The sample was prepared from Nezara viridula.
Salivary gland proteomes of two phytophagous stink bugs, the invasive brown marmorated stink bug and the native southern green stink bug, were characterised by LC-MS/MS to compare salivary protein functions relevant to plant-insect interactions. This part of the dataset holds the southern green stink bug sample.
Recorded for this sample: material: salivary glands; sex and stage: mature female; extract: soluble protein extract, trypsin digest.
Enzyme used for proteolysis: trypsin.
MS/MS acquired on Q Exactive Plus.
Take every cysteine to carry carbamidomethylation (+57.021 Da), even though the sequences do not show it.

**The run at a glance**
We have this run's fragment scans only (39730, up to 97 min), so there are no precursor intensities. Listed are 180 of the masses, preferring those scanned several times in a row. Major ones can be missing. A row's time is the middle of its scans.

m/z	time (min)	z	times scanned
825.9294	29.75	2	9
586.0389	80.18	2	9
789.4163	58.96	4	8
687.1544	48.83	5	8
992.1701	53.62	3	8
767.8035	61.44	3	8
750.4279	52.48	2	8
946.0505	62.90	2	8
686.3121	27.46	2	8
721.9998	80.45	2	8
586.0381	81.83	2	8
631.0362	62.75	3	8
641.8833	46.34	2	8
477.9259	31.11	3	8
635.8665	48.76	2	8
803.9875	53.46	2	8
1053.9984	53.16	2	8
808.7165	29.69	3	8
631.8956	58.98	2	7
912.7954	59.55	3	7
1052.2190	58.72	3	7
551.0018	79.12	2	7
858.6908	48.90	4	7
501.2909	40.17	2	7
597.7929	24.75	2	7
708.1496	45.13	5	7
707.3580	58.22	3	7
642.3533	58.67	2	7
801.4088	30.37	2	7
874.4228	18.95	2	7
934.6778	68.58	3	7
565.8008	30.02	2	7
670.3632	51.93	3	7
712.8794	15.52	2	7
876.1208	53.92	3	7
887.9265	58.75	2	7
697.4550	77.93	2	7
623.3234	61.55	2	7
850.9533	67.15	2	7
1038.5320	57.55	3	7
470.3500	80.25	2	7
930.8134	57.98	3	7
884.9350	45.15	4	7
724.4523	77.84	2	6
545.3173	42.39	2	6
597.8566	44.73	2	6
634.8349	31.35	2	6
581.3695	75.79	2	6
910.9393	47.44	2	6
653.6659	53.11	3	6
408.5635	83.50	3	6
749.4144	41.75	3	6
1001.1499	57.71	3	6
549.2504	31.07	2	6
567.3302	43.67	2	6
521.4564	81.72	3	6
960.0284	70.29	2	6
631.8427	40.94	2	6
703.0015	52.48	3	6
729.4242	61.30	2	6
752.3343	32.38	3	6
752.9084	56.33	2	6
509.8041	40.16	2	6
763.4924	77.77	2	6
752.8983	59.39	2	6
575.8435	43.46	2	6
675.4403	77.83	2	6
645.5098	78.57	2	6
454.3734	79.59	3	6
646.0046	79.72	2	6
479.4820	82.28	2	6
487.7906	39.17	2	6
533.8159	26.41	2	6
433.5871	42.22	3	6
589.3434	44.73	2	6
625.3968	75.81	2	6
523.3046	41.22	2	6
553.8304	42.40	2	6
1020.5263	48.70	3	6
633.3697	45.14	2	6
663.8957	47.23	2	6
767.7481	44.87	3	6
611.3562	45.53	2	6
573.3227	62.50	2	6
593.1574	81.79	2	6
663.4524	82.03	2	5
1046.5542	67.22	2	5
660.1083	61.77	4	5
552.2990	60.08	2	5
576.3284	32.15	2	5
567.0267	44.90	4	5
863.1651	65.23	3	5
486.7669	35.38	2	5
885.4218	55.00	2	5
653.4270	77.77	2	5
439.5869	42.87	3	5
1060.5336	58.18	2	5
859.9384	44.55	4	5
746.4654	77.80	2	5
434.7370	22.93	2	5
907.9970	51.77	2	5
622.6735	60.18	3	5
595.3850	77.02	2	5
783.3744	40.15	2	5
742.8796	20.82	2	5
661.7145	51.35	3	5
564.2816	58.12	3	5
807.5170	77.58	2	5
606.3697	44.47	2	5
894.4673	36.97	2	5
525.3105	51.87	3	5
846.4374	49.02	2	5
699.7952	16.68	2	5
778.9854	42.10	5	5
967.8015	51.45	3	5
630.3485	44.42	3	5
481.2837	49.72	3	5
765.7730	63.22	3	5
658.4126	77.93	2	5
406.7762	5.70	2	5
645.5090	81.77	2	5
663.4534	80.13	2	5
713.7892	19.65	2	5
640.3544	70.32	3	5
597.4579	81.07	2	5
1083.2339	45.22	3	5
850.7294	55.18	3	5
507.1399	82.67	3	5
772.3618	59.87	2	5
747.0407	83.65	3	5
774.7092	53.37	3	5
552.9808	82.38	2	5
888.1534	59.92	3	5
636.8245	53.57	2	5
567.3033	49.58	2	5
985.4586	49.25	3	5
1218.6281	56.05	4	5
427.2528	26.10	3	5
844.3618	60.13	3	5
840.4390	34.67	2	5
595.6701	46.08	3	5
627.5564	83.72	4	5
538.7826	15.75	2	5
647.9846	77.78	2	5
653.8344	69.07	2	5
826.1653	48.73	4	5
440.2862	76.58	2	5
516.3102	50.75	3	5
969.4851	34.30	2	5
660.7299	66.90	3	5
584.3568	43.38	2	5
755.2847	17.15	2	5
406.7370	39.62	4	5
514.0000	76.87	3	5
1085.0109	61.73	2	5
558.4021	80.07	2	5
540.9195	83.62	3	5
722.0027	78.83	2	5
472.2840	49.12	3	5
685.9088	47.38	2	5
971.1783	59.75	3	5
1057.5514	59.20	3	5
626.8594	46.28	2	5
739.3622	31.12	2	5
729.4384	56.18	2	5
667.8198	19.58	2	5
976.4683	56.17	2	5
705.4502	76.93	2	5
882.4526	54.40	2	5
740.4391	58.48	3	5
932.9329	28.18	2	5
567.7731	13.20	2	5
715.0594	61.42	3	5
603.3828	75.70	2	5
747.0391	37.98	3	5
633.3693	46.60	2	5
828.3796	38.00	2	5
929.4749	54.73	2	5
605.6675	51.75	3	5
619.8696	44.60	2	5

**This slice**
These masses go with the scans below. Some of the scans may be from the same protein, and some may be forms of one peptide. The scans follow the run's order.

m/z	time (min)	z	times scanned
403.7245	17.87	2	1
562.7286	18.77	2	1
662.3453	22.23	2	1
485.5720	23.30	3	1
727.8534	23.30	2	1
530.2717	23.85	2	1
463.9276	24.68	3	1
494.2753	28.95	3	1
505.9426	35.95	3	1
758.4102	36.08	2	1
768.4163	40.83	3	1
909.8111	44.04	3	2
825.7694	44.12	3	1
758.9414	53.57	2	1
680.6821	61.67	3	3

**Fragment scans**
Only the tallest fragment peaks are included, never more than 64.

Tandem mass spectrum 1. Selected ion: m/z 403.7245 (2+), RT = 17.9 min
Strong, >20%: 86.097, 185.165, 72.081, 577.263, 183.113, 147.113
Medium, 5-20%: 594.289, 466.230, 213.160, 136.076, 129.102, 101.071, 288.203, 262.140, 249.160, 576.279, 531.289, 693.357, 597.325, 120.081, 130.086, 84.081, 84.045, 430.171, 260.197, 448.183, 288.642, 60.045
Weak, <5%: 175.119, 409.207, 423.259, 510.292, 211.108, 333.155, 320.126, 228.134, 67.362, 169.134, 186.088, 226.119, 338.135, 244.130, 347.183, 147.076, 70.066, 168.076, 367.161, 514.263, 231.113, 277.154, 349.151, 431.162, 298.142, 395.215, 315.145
Assignment: LVQGFDK (confident, 99%)
Source protein: Profilin (NEZAVI_LOCUS6331, A0A9P0MMB5)
Annotated peaks:
  147.113 y(1)
  262.140 y(2)
  409.207 y(3)
  466.230 y(4)
  594.289 y(5)
  693.357 y(6)
  347.183 y(6)++
  213.160 b(2)
  129.102 y(1)-H2O
  130.086 y(1)-NH3
  244.130 y(2)-H2O
  576.279 y(5)-H2O
  577.263 y(5)-NH3
  288.642 y(5)-H2O++
  185.165 a(2)
  395.215 p-NH3++
  186.088 QG internal
  228.134 VQ internal
  320.126 GFD internal
  333.155 QGF internal
  448.183 QGFD internal
  72.081 imm. V
  84.045 imm. Q-NH3
  84.081 imm. K-NH3
  86.097 imm. L/I
  101.071 imm. Q
  120.081 imm. F

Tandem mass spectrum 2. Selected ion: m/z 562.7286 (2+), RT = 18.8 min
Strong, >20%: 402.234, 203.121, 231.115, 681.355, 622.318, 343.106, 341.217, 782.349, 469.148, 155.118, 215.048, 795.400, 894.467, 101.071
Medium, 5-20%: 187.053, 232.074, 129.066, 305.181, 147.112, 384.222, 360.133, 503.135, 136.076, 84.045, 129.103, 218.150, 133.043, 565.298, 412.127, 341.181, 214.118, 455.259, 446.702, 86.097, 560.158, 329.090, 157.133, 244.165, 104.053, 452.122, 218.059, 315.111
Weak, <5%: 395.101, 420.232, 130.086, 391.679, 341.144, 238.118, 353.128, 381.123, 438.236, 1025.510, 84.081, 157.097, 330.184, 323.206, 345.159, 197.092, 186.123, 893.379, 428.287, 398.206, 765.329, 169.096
Assignment: not identified
Some peaks fit a peptide that may have been co-isolated: VMVNPENPPK, charge 2, m/z 562.79; its peaks: y(1) 147.112, b(2) 231.115, y(2) 244.165, b(3) 330.184, y(3) 341.217, y(4) 455.259, y(6) 681.355, y(7) 795.400, y(8) 894.467, y(9) 1025.510

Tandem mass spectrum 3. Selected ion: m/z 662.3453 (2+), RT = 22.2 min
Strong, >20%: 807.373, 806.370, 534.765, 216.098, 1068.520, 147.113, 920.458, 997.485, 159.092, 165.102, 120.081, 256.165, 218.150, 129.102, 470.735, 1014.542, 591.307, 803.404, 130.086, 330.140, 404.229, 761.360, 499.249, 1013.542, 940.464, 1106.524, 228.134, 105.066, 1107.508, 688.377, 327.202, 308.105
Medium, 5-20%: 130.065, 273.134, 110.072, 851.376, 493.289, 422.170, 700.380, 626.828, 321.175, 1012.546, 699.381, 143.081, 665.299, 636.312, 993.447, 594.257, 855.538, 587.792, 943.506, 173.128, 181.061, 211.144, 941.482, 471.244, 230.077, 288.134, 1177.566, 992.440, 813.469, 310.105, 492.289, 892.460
Assignment: AAIAGHDGNIWAK (confident, 99%)
Source protein: Profilin (NEZAVI_LOCUS6331, A0A9P0MMB5)
Annotated peaks:
  147.113 y(1)
  218.150 y(2)
  404.229 y(3)
  688.377 y(6)
  803.404 y(7)
  940.464 y(8)
  470.735 y(8)++
  997.485 y(9)
  499.249 y(9)++
  1068.520 y(10)
  534.765 y(10)++
  591.307 y(11)++
  626.828 y(12)++
  143.081 b(2)
  256.165 b(3)
  327.202 b(4)
  636.312 b(7)
  807.373 b(9)
  920.458 b(10)
  1177.566 b(12)
  129.102 y(1)-H2O
  130.086 y(1)-NH3
  892.460 a(10)
  228.134 NI internal
  110.072 imm. H
  159.092 imm. W

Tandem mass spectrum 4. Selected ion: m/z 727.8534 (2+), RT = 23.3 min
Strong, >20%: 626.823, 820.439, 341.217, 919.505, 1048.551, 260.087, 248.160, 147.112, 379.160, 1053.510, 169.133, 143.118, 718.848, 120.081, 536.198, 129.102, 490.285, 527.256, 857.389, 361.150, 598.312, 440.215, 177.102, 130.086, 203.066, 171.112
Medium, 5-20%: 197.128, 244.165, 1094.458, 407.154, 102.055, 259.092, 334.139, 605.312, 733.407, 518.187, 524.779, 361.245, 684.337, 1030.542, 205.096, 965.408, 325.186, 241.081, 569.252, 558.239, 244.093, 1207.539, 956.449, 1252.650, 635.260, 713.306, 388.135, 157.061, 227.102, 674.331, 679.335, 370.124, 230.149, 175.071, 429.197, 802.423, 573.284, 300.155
Assignment: SDGFEVSKDELTK (confident, 99%)
Source protein: Profilin (NEZAVI_LOCUS6331, A0A9P0MMB5)
Annotated peaks:
  147.112 y(1)
  248.160 y(2)
  361.245 y(3)
  490.285 y(4)
  605.312 y(5)
  733.407 y(6)
  820.439 y(7)
  919.505 y(8)
  1048.551 y(9)
  524.779 y(9)++
  598.312 y(10)++
  1252.650 y(11)
  626.823 y(11)++
  684.337 y(12)++
  203.066 b(2)
  260.087 b(3)
  407.154 b(4)
  536.198 b(5)
  635.260 b(6)
  1094.458 b(10)
  1207.539 b(11)
  129.102 y(1)-H2O
  130.086 y(1)-NH3
  230.149 y(2)-H2O
  802.423 y(7)-H2O
  1030.542 y(9)-H2O
  518.187 b(5)-H2O
  175.071 a(2)
  379.160 a(4)
  718.848 p-H2O++
  177.102 GF-CO internal
  205.096 GF internal
  334.139 GFE internal
  102.055 imm. E
  120.081 imm. F
Probable co-eluting peptide: AVEEEPVQDEPVEEEEPPK, charge 3, m/z 727.00; its peaks: b(2) 171.112, y(2) 244.165, b(3) 300.155, y(3) 341.217, b(4) 429.197, b(5) 558.239, y(7) 857.389, y(8) 956.449, y(9) 1053.510

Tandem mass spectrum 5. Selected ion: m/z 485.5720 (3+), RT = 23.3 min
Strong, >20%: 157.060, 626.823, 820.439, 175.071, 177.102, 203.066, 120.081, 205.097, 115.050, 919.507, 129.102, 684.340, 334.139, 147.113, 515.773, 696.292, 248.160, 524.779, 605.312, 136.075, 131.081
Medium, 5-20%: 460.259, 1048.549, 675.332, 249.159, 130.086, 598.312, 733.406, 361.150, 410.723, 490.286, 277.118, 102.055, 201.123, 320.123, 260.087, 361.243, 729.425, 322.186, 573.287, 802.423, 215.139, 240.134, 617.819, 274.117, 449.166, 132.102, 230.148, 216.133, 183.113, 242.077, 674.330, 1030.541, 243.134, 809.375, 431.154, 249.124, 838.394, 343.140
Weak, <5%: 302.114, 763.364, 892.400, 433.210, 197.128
The same neutral mass as scan 4, at another charge and at about the same time. Shared peaks include scan 4's y(6), y(7), y(8), y(9), y(9)++, y(10)++, y(11)++ and y(12)++.
Assignment: SDGFEVSKDELTK (confident, 99%)
Source protein: Profilin (NEZAVI_LOCUS6331, A0A9P0MMB5)
Annotated peaks:
  147.113 y(1)
  248.160 y(2)
  361.243 y(3)
  490.286 y(4)
  605.312 y(5)
  733.406 y(6)
  820.439 y(7)
  410.723 y(7)++
  919.507 y(8)
  460.259 y(8)++
  1048.549 y(9)
  524.779 y(9)++
  598.312 y(10)++
  626.823 y(11)++
  684.340 y(12)++
  203.066 b(2)
  260.087 b(3)
  129.102 y(1)-H2O
  130.086 y(1)-NH3
  230.148 y(2)-H2O
  802.423 y(7)-H2O
  1030.541 y(9)-H2O
  515.773 y(9)-H2O++
  617.819 y(11)-H2O++
  675.332 y(12)-H2O++
  242.077 b(3)-H2O
  175.071 a(2)
  177.102 GF-CO internal
  197.128 LT-H2O internal
  205.097 GF internal
  215.139 LT internal
  216.133 SK internal
  243.134 EL internal
  249.124 FE-CO internal
  277.118 FE internal
  320.123 DGF internal
  334.139 GFE internal
  433.210 GFEV internal
  449.166 DGFE internal
  102.055 imm. E
  120.081 imm. F

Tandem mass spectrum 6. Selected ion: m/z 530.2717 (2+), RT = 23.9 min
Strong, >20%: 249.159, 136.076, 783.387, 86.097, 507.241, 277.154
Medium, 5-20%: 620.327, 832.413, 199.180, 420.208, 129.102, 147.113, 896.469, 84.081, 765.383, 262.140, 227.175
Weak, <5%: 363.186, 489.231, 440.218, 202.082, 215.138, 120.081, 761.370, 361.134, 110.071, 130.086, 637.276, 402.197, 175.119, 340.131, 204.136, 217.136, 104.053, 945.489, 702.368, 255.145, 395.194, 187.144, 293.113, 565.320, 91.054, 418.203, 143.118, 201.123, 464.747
Assignment: YIYLSGTDK (confident, 99%)
Source protein: Profilin (NEZAVI_LOCUS6331, A0A9P0MMB5)
Annotated peaks:
  147.113 y(1)
  262.140 y(2)
  363.186 y(3)
  420.208 y(4)
  507.241 y(5)
  620.327 y(6)
  783.387 y(7)
  896.469 y(8)
  277.154 b(2)
  440.218 b(3)
  129.102 y(1)-H2O
  130.086 y(1)-NH3
  402.197 y(4)-H2O
  489.231 y(5)-H2O
  765.383 y(7)-H2O
  249.159 a(2)
  201.123 LS internal
  361.134 SGTD internal
  84.081 imm. K-NH3
  86.097 imm. L/I
  136.076 imm. Y

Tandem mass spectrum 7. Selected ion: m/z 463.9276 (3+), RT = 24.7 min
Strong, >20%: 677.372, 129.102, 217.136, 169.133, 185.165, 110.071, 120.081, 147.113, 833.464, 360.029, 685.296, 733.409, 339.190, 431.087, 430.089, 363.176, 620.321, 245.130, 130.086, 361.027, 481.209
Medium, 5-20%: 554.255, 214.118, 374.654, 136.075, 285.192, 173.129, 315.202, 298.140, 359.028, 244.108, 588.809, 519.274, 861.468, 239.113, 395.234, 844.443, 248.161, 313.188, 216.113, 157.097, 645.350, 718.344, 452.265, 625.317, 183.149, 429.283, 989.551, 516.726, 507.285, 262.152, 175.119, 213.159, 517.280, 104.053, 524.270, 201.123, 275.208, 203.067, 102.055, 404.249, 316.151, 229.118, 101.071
Assignment: IMGVGVGVPQHPAK (confident, 98%)
Source protein: Ribose-phosphate pyrophosphokinase N-terminal domain-containing protein (NEZAVI_LOCUS2136, A0A9P0E3I2)
Annotated peaks:
  147.113 y(1)
  315.202 y(3)
  452.265 y(4)
  677.372 y(6)
  339.190 y(6)++
  833.464 y(8)
  989.551 y(10)
  245.130 b(2)
  129.102 y(1)-H2O
  130.086 y(1)-NH3
  201.123 y(2)-NH3
  217.136 a(2)
  214.118 GVG internal
  313.188 GVGV internal
  363.176 PQH internal
  101.071 imm. Q
  104.053 imm. M
  110.071 imm. H

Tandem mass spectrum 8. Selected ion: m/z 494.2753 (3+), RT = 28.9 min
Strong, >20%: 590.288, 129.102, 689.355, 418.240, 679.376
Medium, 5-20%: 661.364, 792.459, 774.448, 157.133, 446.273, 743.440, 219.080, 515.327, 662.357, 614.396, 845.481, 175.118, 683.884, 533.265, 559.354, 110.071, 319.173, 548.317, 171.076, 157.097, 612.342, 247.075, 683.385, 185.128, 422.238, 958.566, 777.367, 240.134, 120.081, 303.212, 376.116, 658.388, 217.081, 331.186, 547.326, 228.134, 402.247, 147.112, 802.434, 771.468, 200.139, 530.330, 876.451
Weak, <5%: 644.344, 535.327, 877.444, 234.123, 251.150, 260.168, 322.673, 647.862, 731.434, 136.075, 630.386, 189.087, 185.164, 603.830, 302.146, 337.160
Assignment: EKPPINIVGDVSGR (confident, 99%)
Source protein: Ribose-phosphate pyrophosphokinase N-terminal domain-containing protein (NEZAVI_LOCUS2136, A0A9P0E3I2)
Annotated peaks:
  175.118 y(1)
  319.173 y(3)
  418.240 y(4)
  533.265 y(5)
  590.288 y(6)
  689.355 y(7)
  802.434 y(8)
  612.342 y(12)++
  679.376 b(6)
  792.459 b(7)
  302.146 y(3)-NH3
  603.830 y(12)-NH3++
  240.134 b(2)-H2O
  547.326 b(5)-H2O
  661.364 b(6)-H2O
  331.186 b(6)-H2O++
  774.448 b(7)-H2O
  129.102 VG-CO internal
  157.097 VG internal
  200.139 IN-CO internal
  228.134 IN internal
  422.238 PPIN internal
Probable co-eluting peptide: IAAQHLNTAISALR, charge 3, m/z 493.62; its peaks: b(2) 185.128, y(4) 446.273, y(5) 559.354, y(8) 845.481, y(9) 958.566

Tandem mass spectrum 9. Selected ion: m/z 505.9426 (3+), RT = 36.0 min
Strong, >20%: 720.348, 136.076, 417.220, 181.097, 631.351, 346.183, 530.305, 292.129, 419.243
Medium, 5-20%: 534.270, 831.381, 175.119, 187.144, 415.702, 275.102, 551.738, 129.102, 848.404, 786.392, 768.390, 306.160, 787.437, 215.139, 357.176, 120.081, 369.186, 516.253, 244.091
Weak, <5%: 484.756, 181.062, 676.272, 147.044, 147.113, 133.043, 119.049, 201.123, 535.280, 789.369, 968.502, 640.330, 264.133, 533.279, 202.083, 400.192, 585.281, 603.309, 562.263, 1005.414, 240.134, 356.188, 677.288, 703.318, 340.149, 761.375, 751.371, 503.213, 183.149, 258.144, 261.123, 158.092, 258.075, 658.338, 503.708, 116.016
Assignment: QDILTSAGVTLAGNR (confident, 99%)
Source protein: Profilin (NEZAVI_LOCUS6331, A0A9P0MMB5)
Annotated peaks:
  175.119 y(1)
  346.183 y(3)
  417.220 y(4)
  530.305 y(5)
  631.351 y(6)
  787.437 y(8)
  244.091 b(2)
  357.176 b(3)
  658.338 b(6)
  786.392 b(8)
  158.092 y(1)-NH3
  400.192 y(4)-NH3
  340.149 b(3)-NH3
  640.330 b(6)-H2O
  768.390 b(8)-H2O
  968.502 b(10)-H2O
  240.134 GVT-H2O internal
  258.144 GVT internal
Probable co-eluting peptide: YQWDIMR, charge 2, m/z 506.24; its peaks: b(2) 292.129, y(2) 306.160, y(3) 419.243, y(4) 534.270, y(5) 720.348, y(6) 848.404

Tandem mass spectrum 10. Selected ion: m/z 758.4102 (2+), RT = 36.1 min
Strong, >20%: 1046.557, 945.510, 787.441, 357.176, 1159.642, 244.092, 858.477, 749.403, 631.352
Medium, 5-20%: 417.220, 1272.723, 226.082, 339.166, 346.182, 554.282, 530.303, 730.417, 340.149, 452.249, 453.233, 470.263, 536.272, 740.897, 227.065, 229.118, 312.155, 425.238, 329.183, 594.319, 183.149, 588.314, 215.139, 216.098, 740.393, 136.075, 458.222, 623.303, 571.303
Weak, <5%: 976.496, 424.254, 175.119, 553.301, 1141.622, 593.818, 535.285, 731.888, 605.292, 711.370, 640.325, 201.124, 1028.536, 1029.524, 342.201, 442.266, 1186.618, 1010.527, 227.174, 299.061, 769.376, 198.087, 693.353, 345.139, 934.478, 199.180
The same neutral mass as scan 9, in a different charge state and at about the same time. Shared peaks include that scan's b(2), b(3), y(1), y(3), y(4), y(5), y(6) and y(8).
Assignment: QDILTSAGVTLAGNR (confident, 99%)
Source protein: Profilin (NEZAVI_LOCUS6331, A0A9P0MMB5)
Annotated peaks:
  175.119 y(1)
  346.182 y(3)
  417.220 y(4)
  530.303 y(5)
  631.352 y(6)
  730.417 y(7)
  787.441 y(8)
  858.477 y(9)
  945.510 y(10)
  1046.557 y(11)
  1159.642 y(12)
  1272.723 y(13)
  244.092 b(2)
  357.176 b(3)
  470.263 b(4)
  571.303 b(5)
  1029.524 y(11)-NH3
  1141.622 y(12)-H2O
  226.082 b(2)-H2O
  227.065 b(2)-NH3
  339.166 b(3)-H2O
  340.149 b(3)-NH3
  452.249 b(4)-H2O
  453.233 b(4)-NH3
  553.301 b(5)-H2O
  554.282 b(5)-NH3
  640.325 b(6)-H2O
  711.370 b(7)-H2O
  769.376 b(8)-NH3
  216.098 a(2)
  329.183 a(3)
  442.266 a(4)
  749.403 p-H2O++
  199.180 IL-CO internal
  201.124 VT internal
  215.139 LT internal
  227.174 IL internal
  229.118 DI internal
  342.201 DIL internal

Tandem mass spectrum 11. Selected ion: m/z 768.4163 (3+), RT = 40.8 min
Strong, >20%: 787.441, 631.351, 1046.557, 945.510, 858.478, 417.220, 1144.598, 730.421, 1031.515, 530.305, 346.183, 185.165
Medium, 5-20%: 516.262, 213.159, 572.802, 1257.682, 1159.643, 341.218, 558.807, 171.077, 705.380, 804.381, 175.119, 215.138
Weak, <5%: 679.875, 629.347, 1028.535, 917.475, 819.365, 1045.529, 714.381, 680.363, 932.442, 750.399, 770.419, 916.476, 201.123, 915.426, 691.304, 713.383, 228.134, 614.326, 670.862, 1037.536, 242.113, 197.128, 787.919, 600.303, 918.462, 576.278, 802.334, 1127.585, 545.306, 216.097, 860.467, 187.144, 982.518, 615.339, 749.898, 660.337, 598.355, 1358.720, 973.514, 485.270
Against scan 9, this peptide measures about 787.42 Da heavier. Recurring here: that scan's y(1), y(3), y(4), y(5), y(6) and y(8). Moved by the same mass: that scan's b(2) to 1031.515 (b(9) here), b(3) to 1144.598 (b(10) here).
Assignment: LVQGFDKQDILTSAGVTLAGNR (confident, 99%)
Source protein: Profilin (NEZAVI_LOCUS6331, A0A9P0MMB5)
Annotated peaks:
  175.119 y(1)
  346.183 y(3)
  417.220 y(4)
  530.305 y(5)
  631.351 y(6)
  730.421 y(7)
  787.441 y(8)
  858.478 y(9)
  945.510 y(10)
  1046.557 y(11)
  1159.643 y(12)
  213.159 b(2)
  341.218 b(3)
  545.306 b(5)
  660.337 b(6)
  1031.515 b(9)
  516.262 b(9)++
  1144.598 b(10)
  572.802 b(10)++
  1257.682 b(11)
  629.347 b(11)++
  1358.720 b(12)
  679.875 b(12)++
  614.326 y(6)-NH3
  1037.536 y(20)-NH3++
  770.419 b(7)-H2O
  670.862 b(12)-H2O++
  714.381 b(13)-H2O++
  749.898 b(14)-H2O++
  185.165 a(2)
  187.144 LT-CO internal
  197.128 LT-H2O internal
  201.123 VT internal
  215.138 LT internal
  216.097 SAG internal
  228.134 VQ internal
  485.270 KQDI internal
  750.399 b(14)-H2O++ M+1

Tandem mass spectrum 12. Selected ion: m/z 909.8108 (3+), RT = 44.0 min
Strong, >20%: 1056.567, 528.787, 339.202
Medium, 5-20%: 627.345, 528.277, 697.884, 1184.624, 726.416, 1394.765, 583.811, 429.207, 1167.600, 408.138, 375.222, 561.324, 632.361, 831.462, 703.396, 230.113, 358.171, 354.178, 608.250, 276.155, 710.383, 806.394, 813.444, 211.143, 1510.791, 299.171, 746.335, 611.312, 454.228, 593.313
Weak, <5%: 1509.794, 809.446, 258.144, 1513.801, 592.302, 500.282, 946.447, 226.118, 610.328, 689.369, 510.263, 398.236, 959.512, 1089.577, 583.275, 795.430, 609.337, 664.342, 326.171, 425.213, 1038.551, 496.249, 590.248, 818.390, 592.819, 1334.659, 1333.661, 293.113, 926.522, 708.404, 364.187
Assignment: TQQAVVVSLYEDPIQPQQAASVVEK (confident, 99%)
Source protein: Profilin (NEZAVI_LOCUS6331, A0A9P0MMB5)
Annotated peaks:
  276.155 y(2)
  375.222 y(3)
  561.324 y(5)
  632.361 y(6)
  703.396 y(7)
  831.462 y(8)
  959.512 y(9)
  1056.567 y(10)
  528.787 y(10)++
  1184.624 y(11)
  592.819 y(11)++
  1394.765 y(13)
  697.884 y(13)++
  1509.794 y(14)
  230.113 b(2)
  358.171 b(3)
  429.207 b(4)
  528.277 b(5)
  627.345 b(6)
  726.416 b(7)
  813.444 b(8)
  926.522 b(9)
  1333.661 b(12)
  258.144 y(2)-H2O
  1038.551 y(10)-H2O
  1167.600 y(11)-NH3
  583.811 y(11)-H2O++
  689.369 y(13)-NH3++
  510.263 b(5)-H2O
  609.337 b(6)-H2O
  708.404 b(7)-H2O
  795.430 b(8)-H2O
  500.282 a(5)
  211.143 PI internal
  226.118 QP internal
  293.113 YE internal
  299.171 QAV internal
  326.171 DPI internal
  339.202 PIQ internal
  354.178 QPQ internal
  364.187 SLY internal
  398.236 QAVV internal
  408.138 YED internal
  425.213 PQQA internal
  454.228 DPIQ internal
  496.249 PQQAA internal
  1334.659 b(12) M+1
  1510.791 y(14) M+1

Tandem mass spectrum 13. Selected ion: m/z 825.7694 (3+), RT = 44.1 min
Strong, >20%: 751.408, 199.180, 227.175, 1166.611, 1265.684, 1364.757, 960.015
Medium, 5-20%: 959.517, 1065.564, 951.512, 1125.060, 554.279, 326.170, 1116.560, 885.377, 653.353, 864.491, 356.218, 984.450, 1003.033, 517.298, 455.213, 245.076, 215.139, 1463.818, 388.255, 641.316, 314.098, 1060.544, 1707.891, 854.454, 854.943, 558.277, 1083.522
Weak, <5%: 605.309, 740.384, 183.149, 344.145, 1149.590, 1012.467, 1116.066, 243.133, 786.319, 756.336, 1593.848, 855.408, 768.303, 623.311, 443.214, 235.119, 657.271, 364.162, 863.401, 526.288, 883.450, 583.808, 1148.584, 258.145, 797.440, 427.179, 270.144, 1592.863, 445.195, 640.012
Assignment: LIEDSPIDEVVVTNSIPHELQK (confident, 99%)
Source protein: Ribose-phosphate pyrophosphokinase N-terminal domain-containing protein (NEZAVI_LOCUS2136, A0A9P0E3I2)
Annotated peaks:
  388.255 y(3)
  517.298 y(4)
  751.408 y(6)
  864.491 y(7)
  951.512 y(8)
  1065.564 y(9)
  1166.611 y(10)
  583.808 y(10)++
  1265.684 y(11)
  1364.757 y(12)
  1463.818 y(13)
  1592.863 y(14)
  1707.891 y(15)
  854.454 y(15)++
  959.517 y(17)++
  1003.033 y(18)++
  1060.544 y(19)++
  1125.060 y(20)++
  227.175 b(2)
  356.218 b(3)
  558.277 b(5)
  883.450 b(8)
  258.145 y(2)-NH3
  1149.590 y(10)-NH3
  1116.066 y(20)-H2O++
  1116.560 y(20)-NH3++
  199.180 a(2)
  215.139 IE-CO internal
  235.119 PH internal
  243.133 IE internal
  245.076 ED internal
  326.170 PID internal
  344.145 DEV internal
  364.162 PHE internal
  443.214 DEVV internal
  445.195 IEDS internal
  455.213 PIDE internal
  554.279 PIDEV internal
  653.353 PIDEVV internal
  960.015 y(17)++ M+1

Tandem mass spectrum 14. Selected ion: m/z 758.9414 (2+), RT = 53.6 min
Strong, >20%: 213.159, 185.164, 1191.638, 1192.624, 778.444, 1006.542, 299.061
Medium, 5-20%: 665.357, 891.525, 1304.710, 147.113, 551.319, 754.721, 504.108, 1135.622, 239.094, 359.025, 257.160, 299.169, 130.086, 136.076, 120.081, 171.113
Assignment: LVIGQDLLNYLQK (confident, 99%)
Source protein: TOG domain-containing protein (NEZAVI_LOCUS12306, A0A9P0HKS9)
Annotated peaks:
  147.113 y(1)
  551.319 y(4)
  665.357 y(5)
  778.444 y(6)
  891.525 y(7)
  1006.542 y(8)
  1191.638 y(10)
  1304.710 y(11)
  213.159 b(2)
  130.086 y(1)-NH3
  257.160 y(2)-H2O
  185.164 a(2)
  171.113 IG internal
  299.169 IGQ internal
  136.076 imm. Y

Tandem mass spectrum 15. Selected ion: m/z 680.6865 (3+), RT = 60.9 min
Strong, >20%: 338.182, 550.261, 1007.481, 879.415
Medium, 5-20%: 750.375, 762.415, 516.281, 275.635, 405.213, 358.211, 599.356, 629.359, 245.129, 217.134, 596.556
Assignment: ASPFLLQYIQESIPDYR (probable, 90%)
Source protein: Ribose-phosphate pyrophosphokinase N-terminal domain-containing protein (NEZAVI_LOCUS2136, A0A9P0E3I2)
Annotated peaks:
  338.182 y(2)
  550.261 y(4)
  275.635 y(4)++
  750.375 y(6)
  879.415 y(7)
  1007.481 y(8)
  516.281 b(5)
  629.359 b(6)
  217.134 PF-CO internal
  245.129 PF internal
  358.211 PFL internal
  405.213 LQY internal
  599.356 PFLLQ internal
  762.415 PFLLQY internal

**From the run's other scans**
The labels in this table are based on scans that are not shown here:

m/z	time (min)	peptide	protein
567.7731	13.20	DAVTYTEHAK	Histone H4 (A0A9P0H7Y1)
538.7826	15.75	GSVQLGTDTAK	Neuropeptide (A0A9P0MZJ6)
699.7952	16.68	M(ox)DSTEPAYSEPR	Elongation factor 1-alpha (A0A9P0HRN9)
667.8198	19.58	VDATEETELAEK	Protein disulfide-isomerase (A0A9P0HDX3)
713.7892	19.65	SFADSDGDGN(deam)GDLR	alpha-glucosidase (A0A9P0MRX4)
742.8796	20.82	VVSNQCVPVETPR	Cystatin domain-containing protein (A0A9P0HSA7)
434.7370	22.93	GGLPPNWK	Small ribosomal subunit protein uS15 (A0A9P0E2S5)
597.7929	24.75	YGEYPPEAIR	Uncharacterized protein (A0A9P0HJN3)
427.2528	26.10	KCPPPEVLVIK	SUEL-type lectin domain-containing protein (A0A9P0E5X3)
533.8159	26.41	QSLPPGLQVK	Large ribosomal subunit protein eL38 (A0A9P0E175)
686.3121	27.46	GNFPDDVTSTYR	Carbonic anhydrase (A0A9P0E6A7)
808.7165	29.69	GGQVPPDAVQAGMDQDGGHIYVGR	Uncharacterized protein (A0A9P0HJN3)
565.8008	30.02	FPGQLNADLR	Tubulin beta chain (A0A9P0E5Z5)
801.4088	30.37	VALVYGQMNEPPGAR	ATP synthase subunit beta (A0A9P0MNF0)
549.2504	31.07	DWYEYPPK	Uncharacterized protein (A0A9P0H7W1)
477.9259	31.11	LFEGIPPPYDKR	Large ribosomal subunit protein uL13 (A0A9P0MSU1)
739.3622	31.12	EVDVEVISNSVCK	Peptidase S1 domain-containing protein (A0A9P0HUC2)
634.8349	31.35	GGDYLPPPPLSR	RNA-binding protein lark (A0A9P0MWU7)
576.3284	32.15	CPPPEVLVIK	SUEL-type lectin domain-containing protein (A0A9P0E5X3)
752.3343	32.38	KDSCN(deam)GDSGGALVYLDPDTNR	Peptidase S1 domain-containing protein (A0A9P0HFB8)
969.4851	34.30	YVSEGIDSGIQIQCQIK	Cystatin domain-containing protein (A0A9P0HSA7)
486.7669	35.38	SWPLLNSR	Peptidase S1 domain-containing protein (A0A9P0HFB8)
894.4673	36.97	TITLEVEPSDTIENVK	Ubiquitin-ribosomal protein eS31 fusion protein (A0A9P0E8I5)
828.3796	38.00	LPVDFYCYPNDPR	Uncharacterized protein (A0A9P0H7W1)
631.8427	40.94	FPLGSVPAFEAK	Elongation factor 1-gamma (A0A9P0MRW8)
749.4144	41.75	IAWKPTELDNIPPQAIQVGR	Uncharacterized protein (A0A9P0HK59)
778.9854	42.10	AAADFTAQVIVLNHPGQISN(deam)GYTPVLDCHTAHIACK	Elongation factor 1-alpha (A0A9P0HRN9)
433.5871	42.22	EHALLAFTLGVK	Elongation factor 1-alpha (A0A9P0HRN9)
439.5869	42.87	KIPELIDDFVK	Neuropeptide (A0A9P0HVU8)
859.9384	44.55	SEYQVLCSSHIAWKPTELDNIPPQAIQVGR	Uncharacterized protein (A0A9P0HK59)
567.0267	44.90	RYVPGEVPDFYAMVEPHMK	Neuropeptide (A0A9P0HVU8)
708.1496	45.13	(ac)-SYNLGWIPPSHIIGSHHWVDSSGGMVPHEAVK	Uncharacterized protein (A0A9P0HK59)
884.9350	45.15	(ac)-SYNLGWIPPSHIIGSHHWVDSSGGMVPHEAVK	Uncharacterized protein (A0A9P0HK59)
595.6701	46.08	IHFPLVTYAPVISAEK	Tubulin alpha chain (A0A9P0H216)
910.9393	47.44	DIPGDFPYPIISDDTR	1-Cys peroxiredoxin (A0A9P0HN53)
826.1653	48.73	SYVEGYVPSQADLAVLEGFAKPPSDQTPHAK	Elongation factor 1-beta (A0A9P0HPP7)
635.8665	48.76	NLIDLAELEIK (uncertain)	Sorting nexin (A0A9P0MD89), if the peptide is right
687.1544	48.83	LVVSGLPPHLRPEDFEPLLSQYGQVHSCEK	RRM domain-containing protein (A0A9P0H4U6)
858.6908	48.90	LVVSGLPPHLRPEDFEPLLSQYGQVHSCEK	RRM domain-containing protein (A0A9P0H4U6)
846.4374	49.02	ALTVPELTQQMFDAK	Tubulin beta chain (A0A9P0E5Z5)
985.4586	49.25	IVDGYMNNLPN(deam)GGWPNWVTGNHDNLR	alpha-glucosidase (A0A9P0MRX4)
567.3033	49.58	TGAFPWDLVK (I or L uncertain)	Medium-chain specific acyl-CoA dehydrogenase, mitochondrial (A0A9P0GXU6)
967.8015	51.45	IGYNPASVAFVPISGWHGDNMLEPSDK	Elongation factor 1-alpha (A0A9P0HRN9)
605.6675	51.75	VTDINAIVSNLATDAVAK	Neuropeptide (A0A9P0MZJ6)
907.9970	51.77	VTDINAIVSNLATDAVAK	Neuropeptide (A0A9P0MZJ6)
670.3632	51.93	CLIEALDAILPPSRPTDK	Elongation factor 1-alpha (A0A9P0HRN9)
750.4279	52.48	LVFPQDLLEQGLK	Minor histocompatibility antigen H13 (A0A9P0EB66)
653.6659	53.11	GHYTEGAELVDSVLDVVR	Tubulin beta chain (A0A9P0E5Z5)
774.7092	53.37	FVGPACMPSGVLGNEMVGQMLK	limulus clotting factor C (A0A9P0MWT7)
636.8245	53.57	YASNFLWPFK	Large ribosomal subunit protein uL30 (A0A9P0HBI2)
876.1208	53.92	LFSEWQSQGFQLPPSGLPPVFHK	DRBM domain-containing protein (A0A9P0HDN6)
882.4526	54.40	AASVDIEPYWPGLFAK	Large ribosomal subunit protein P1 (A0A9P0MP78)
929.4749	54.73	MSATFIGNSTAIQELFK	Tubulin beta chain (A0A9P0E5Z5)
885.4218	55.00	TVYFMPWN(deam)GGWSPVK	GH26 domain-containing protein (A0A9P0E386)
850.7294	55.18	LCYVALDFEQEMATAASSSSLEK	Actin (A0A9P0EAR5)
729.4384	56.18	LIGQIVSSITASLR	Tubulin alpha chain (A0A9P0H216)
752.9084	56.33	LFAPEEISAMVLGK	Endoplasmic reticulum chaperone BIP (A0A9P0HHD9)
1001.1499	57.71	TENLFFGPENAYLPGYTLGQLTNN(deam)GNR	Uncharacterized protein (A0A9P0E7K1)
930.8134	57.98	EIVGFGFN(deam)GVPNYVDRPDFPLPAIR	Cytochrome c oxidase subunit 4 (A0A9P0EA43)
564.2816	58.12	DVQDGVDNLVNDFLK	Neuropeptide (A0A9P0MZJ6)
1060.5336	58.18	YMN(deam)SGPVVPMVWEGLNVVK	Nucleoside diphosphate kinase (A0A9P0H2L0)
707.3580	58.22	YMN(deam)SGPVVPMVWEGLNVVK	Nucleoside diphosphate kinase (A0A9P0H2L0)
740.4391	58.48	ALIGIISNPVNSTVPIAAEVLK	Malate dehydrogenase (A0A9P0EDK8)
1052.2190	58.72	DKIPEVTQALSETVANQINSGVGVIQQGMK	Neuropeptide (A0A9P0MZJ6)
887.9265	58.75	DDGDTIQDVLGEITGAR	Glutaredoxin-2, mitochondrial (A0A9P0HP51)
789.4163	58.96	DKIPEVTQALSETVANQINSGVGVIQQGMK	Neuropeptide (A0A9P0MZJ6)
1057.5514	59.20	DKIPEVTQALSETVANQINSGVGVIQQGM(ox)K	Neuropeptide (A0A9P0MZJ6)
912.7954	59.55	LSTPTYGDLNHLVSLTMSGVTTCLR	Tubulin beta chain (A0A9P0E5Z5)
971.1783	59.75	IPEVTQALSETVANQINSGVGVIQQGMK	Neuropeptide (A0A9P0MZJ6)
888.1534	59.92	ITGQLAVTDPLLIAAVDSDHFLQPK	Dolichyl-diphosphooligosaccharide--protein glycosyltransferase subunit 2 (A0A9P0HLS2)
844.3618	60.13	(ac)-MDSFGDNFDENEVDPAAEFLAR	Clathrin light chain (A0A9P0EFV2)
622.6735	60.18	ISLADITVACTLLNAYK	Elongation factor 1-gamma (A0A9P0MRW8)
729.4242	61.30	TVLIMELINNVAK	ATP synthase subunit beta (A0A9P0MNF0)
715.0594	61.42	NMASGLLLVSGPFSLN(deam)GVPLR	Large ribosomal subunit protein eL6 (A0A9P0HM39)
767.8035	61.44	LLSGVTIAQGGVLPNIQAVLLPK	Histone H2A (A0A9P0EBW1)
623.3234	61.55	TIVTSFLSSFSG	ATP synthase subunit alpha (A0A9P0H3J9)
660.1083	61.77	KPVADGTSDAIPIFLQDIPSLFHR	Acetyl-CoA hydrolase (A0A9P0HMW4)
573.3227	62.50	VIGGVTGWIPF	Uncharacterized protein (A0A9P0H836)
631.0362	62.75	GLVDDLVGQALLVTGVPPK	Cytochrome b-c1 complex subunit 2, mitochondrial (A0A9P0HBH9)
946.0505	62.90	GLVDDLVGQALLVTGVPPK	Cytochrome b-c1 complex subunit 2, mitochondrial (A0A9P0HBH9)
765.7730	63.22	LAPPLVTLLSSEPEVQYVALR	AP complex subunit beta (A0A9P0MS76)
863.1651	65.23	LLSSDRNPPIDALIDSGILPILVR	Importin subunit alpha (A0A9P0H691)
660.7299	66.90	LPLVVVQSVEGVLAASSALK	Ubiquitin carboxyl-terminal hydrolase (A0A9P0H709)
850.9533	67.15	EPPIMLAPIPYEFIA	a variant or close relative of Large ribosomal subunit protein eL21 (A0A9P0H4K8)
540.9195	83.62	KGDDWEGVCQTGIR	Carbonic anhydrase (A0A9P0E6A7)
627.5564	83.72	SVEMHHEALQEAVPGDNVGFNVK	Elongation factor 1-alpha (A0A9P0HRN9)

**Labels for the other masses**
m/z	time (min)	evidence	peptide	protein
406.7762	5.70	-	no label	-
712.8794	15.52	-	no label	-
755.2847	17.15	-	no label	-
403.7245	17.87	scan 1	LVQGFDK	Profilin (A0A9P0MMB5)
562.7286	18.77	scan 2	no label	-
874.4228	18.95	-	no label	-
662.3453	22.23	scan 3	AAIAGHDGNIWAK	Profilin (A0A9P0MMB5)
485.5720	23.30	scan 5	SDGFEVSKDELTK	Profilin (A0A9P0MMB5)
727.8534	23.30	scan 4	SDGFEVSKDELTK	Profilin (A0A9P0MMB5)
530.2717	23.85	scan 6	YIYLSGTDK	Profilin (A0A9P0MMB5)
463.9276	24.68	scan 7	IMGVGVGVPQHPAK	Ribose-phosphate pyrophosphokinase N-terminal domain-containing protein (A0A9P0E3I2)
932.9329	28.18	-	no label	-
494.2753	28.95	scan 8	EKPPINIVGDVSGR	Ribose-phosphate pyrophosphokinase N-terminal domain-containing protein (A0A9P0E3I2)
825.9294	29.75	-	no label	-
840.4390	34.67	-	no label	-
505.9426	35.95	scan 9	QDILTSAGVTLAGNR	Profilin (A0A9P0MMB5)
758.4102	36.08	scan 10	QDILTSAGVTLAGNR	Profilin (A0A9P0MMB5)
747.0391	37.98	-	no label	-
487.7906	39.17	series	probably an ethoxylated polymer, one of a series 44.026 Da apart in neutral mass	-
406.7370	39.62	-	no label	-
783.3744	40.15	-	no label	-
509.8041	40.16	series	probably an ethoxylated polymer, one of a series 44.026 Da apart in neutral mass	-
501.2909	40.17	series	probably an ethoxylated polymer, one of a series 44.026 Da apart in neutral mass	-
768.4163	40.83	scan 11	LVQGFDKQDILTSAGVTLAGNR	Profilin (A0A9P0MMB5)
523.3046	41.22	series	probably an ethoxylated polymer, one of a series 44.026 Da apart in neutral mass	-
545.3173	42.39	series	probably an ethoxylated polymer, one of a series 44.026 Da apart in neutral mass	-
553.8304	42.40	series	probably an ethoxylated polymer, one of a series 44.026 Da apart in neutral mass	-
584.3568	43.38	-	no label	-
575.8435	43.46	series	probably an ethoxylated polymer, one of a series 44.026 Da apart in neutral mass	-
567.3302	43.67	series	probably an ethoxylated polymer, one of a series 44.026 Da apart in neutral mass	-
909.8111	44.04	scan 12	TQQAVVVSLYEDPIQPQQAASVVEK	Profilin (A0A9P0MMB5)
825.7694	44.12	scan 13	LIEDSPIDEVVVTNSIPHELQK	Ribose-phosphate pyrophosphokinase N-terminal domain-containing protein (A0A9P0E3I2)
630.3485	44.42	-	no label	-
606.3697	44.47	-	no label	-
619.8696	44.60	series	probably an ethoxylated polymer, one of a series 44.026 Da apart in neutral mass	-
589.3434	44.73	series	probably an ethoxylated polymer, one of a series 44.026 Da apart in neutral mass	-
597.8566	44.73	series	probably an ethoxylated polymer, one of a series 44.026 Da apart in neutral mass	-
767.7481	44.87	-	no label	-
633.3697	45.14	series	probably an ethoxylated polymer, one of a series 44.026 Da apart in neutral mass	-
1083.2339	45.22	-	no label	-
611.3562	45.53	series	probably an ethoxylated polymer, one of a series 44.026 Da apart in neutral mass	-
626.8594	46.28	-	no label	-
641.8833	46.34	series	probably an ethoxylated polymer, one of a series 44.026 Da apart in neutral mass	-
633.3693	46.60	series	probably an ethoxylated polymer, one of a series 44.026 Da apart in neutral mass	-
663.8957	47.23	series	probably an ethoxylated polymer, one of a series 44.026 Da apart in neutral mass	-
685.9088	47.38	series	probably an ethoxylated polymer, one of a series 44.026 Da apart in neutral mass	-
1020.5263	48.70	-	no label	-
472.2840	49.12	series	probably an ethoxylated polymer, one of a series 44.026 Da apart in neutral mass	-
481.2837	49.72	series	probably an ethoxylated polymer, one of a series 44.026 Da apart in neutral mass	-
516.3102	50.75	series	probably an ethoxylated polymer, one of a series 44.026 Da apart in neutral mass	-
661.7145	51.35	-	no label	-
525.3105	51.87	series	probably an ethoxylated polymer, one of a series 44.026 Da apart in neutral mass	-
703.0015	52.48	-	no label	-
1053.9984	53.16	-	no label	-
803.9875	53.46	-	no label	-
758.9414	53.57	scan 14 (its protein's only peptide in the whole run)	LVIGQDLLNYLQK	TOG domain-containing protein (A0A9P0HKS9) (rests on one peptide)
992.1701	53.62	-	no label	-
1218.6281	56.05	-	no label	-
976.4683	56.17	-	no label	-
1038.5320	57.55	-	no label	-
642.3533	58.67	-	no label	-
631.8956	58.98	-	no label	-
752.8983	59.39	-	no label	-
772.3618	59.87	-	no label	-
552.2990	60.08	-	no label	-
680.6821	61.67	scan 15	ASPFLLQYIQESIPDYR	Ribose-phosphate pyrophosphokinase N-terminal domain-containing protein (A0A9P0E3I2)
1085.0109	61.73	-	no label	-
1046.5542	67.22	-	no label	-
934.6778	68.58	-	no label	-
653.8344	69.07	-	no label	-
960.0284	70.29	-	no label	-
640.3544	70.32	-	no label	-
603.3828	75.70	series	probably an ethoxylated polymer, one of a series 44.026 Da apart in neutral mass	-
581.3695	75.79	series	probably an ethoxylated polymer, one of a series 44.026 Da apart in neutral mass	-
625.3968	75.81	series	probably an ethoxylated polymer, one of a series 44.026 Da apart in neutral mass	-
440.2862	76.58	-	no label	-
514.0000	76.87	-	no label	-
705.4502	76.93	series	probably an ethoxylated polymer, one of a series 44.026 Da apart in neutral mass	-
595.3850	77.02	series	probably an ethoxylated polymer, one of a series 44.026 Da apart in neutral mass	-
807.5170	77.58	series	probably an ethoxylated polymer, one of a series 44.026 Da apart in neutral mass	-
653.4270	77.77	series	probably an ethoxylated polymer, one of a series 44.026 Da apart in neutral mass	-
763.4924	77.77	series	probably an ethoxylated polymer, one of a series 44.026 Da apart in neutral mass	-
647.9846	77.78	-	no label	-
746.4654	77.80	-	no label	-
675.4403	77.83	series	probably an ethoxylated polymer, one of a series 44.026 Da apart in neutral mass	-
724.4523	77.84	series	probably an ethoxylated polymer, one of a series 44.026 Da apart in neutral mass	-
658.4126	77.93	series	probably an ethoxylated polymer, one of a series 44.026 Da apart in neutral mass	-
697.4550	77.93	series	probably an ethoxylated polymer, one of a series 44.026 Da apart in neutral mass	-
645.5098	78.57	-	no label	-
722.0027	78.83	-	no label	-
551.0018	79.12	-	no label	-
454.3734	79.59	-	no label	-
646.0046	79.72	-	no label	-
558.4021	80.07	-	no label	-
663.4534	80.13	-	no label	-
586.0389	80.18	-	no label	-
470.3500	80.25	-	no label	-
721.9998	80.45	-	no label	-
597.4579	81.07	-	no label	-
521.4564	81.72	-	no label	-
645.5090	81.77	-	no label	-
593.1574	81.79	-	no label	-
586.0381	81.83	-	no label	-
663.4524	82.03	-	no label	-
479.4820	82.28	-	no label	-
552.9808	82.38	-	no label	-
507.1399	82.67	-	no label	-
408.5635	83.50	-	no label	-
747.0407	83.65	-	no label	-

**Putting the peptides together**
- Scans 1, 3, 4, 5, 6, 9, 10, 11 and 12: 7 peptides of Profilin (NEZAVI_LOCUS6331, A0A9P0MMB5). These scans cover residues 20-76 and 92-116 of its 126 residues.
- Scans 7, 8, 13 and 15: 4 peptides of Ribose-phosphate pyrophosphokinase N-terminal domain-containing protein (NEZAVI_LOCUS2136, A0A9P0E3I2). These scans cover residues 152-168, 224-251 and 297-318 of its 357 residues.